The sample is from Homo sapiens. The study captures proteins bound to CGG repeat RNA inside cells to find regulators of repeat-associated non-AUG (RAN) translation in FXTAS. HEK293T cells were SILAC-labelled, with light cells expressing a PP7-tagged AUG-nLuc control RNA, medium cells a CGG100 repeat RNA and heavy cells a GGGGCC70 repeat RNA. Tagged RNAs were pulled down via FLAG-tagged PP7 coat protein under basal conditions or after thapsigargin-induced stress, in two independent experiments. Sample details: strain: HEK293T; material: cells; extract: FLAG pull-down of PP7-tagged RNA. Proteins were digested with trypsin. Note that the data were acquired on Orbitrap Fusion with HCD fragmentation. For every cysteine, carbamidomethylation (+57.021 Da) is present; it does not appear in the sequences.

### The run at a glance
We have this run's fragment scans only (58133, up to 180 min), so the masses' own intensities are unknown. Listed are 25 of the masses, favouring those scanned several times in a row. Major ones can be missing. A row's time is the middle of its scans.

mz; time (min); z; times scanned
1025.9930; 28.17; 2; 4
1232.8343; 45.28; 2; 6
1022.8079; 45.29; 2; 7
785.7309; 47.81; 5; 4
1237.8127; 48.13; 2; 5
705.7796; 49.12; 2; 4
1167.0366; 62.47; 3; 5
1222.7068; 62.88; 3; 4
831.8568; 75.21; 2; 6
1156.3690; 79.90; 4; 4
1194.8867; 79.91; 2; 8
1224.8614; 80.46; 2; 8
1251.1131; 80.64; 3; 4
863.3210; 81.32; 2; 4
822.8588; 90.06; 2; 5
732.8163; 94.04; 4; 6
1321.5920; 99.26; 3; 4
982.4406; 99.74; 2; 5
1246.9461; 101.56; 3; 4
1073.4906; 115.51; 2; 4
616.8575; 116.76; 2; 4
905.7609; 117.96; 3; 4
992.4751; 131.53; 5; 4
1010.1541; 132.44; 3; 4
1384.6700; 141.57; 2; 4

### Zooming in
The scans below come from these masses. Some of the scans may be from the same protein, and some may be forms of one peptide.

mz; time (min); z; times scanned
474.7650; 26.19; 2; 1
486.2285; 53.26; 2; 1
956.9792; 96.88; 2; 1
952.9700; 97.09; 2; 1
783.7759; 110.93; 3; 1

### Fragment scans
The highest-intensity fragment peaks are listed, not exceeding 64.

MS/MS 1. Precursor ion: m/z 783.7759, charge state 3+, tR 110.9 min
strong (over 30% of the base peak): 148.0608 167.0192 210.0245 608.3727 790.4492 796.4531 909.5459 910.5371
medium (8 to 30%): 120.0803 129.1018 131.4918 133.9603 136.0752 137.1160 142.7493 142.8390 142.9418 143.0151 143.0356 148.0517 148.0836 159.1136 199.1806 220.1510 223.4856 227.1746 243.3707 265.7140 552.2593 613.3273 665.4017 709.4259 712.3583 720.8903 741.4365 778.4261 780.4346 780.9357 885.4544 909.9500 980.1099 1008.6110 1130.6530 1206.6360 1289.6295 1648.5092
Fragment ions: 199.1806: a2; 227.1746: b2; 608.3727: y6; 709.4259: y7; 720.8903: b13 2+; 780.4346: y15 2+; 780.9357: y15 2+ isotope; 790.4492: b7; 796.4531: y8; 909.5459: y9; 1008.6110: y10
Candidate peptides:
* LLSK[Label:13C(6)15N(2)]EPNPPIDEVISTPGVVAR[Label:13C(6)15N(4)] - 90%

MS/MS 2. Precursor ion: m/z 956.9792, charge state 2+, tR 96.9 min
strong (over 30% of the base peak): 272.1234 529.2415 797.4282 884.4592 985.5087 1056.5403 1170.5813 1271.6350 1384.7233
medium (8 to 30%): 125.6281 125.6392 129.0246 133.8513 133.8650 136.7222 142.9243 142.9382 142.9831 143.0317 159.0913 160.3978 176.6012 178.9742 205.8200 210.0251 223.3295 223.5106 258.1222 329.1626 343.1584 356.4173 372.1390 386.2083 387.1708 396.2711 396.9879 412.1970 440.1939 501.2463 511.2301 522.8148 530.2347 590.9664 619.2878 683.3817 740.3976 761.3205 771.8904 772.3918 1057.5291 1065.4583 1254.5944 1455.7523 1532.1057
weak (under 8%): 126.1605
Fragment ions: 159.0913: Imm-W; 258.1222: internal-AW; 272.1234: b3; 329.1626: internal-AAW; 396.2711: y3; 440.1939: b4-H2O; 501.2463: a5; 511.2301: b5-H2O; 529.2415: b5; 683.3817: y6; 740.3976: y7; 797.4282: y8; 884.4592: y9; 985.5087: y10; 1056.5403: y11; 1170.5813: y12; 1254.5944: y13-NH3; 1271.6350: y13; 1384.7233: y14; 1455.7523: y15
Candidate peptides:
* EAAWAITNATSGGSAEQIK[Label:13C(6)15N(2)] - 99%

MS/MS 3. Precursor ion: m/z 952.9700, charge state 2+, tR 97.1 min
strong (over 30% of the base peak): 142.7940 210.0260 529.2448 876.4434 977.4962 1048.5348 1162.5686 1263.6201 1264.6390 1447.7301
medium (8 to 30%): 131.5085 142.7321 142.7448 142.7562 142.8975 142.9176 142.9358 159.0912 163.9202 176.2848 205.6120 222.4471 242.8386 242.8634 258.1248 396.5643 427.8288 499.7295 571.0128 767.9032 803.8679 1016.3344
Against scan 2, the neutral mass is about 8.02 Da lighter. The peaks in common include scan 2's b5. Moved by the same mass: scan 2's y9 to 876.4434, y10 to 977.4962, y11 to 1048.5348, y12 to 1162.5686, y13 to 1263.6201.
Fragment ions: 159.0912: Imm-W; 258.1248: internal-AW; 529.2448: b5; 876.4434: y9; 977.4962: y10; 1048.5348: y11; 1162.5686: y12; 1263.6201: y13; 1447.7301: y15
Candidate peptides:
* EAAWAITNATSGGSAEQIK - 90%

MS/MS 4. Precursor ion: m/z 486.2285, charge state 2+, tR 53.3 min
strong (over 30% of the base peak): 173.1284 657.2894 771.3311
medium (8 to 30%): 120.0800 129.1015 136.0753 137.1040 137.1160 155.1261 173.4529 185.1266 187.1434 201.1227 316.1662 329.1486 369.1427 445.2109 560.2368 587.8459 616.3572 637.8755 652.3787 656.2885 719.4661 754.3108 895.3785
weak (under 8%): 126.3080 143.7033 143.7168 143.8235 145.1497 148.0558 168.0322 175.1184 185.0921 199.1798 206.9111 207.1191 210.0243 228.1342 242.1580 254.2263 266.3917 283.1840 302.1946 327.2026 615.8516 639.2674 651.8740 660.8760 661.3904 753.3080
Fragment ions: 173.1284: a2; 185.1266: y1; 201.1227: b2; 228.1342: internal-LN; 316.1662: y2; 329.1486: y5 2+; 445.2109: y3; 560.2368: y4; 639.2674: b6-NH3; 656.2885: b6; 657.2894: y5; 754.3108: y6-NH3; 771.3311: y6
Candidate peptides:
* SLNPDEMR[Label:13C(6)15N(4)] - 99%

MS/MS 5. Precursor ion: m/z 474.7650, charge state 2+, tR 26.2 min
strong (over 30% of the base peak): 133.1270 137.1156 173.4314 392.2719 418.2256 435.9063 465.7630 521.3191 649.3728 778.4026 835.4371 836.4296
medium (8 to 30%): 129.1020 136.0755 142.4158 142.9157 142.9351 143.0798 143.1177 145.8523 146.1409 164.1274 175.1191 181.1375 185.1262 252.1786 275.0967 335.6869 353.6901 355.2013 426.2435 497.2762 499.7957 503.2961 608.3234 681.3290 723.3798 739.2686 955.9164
Fragment ions: 143.1177: a2; 185.1262: y1; 392.2719: y3; 418.2256: y7 2+; 465.7630: prec-H2O 2+; 503.2961: y4-H2O; 521.3191: y4; 649.3728: y5; 778.4026: y6; 835.4371: y7
Candidate peptides:
* LGEQEAK[Label:13C(6)15N(2)]R[Label:13C(6)15N(4)] - 99%

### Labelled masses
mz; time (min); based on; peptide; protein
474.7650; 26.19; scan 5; LGEQEAK[Label:13C(6)15N(2)]R[Label:13C(6)15N(4)]; KPNA1
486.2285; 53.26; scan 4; SLNPDEMR[Label:13C(6)15N(4)]; KPNA1
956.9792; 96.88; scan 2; EAAWAITNATSGGSAEQIK[Label:13C(6)15N(2)]; KPNA1
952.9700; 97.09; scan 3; EAAWAITNATSGGSAEQIK; KPNA1
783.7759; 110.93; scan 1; LLSK[Label:13C(6)15N(2)]EPNPPIDEVISTPGVVAR[Label:13C(6)15N(4)]; KPNA1

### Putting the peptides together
- Scans 1, 2, 3, 4 and 5: 4 peptides of Importin subunit alpha-5 (KPNA1, P52294). These scans cover residues 18-25, 109-130, 399-417 and 453-460 of its 538 residues.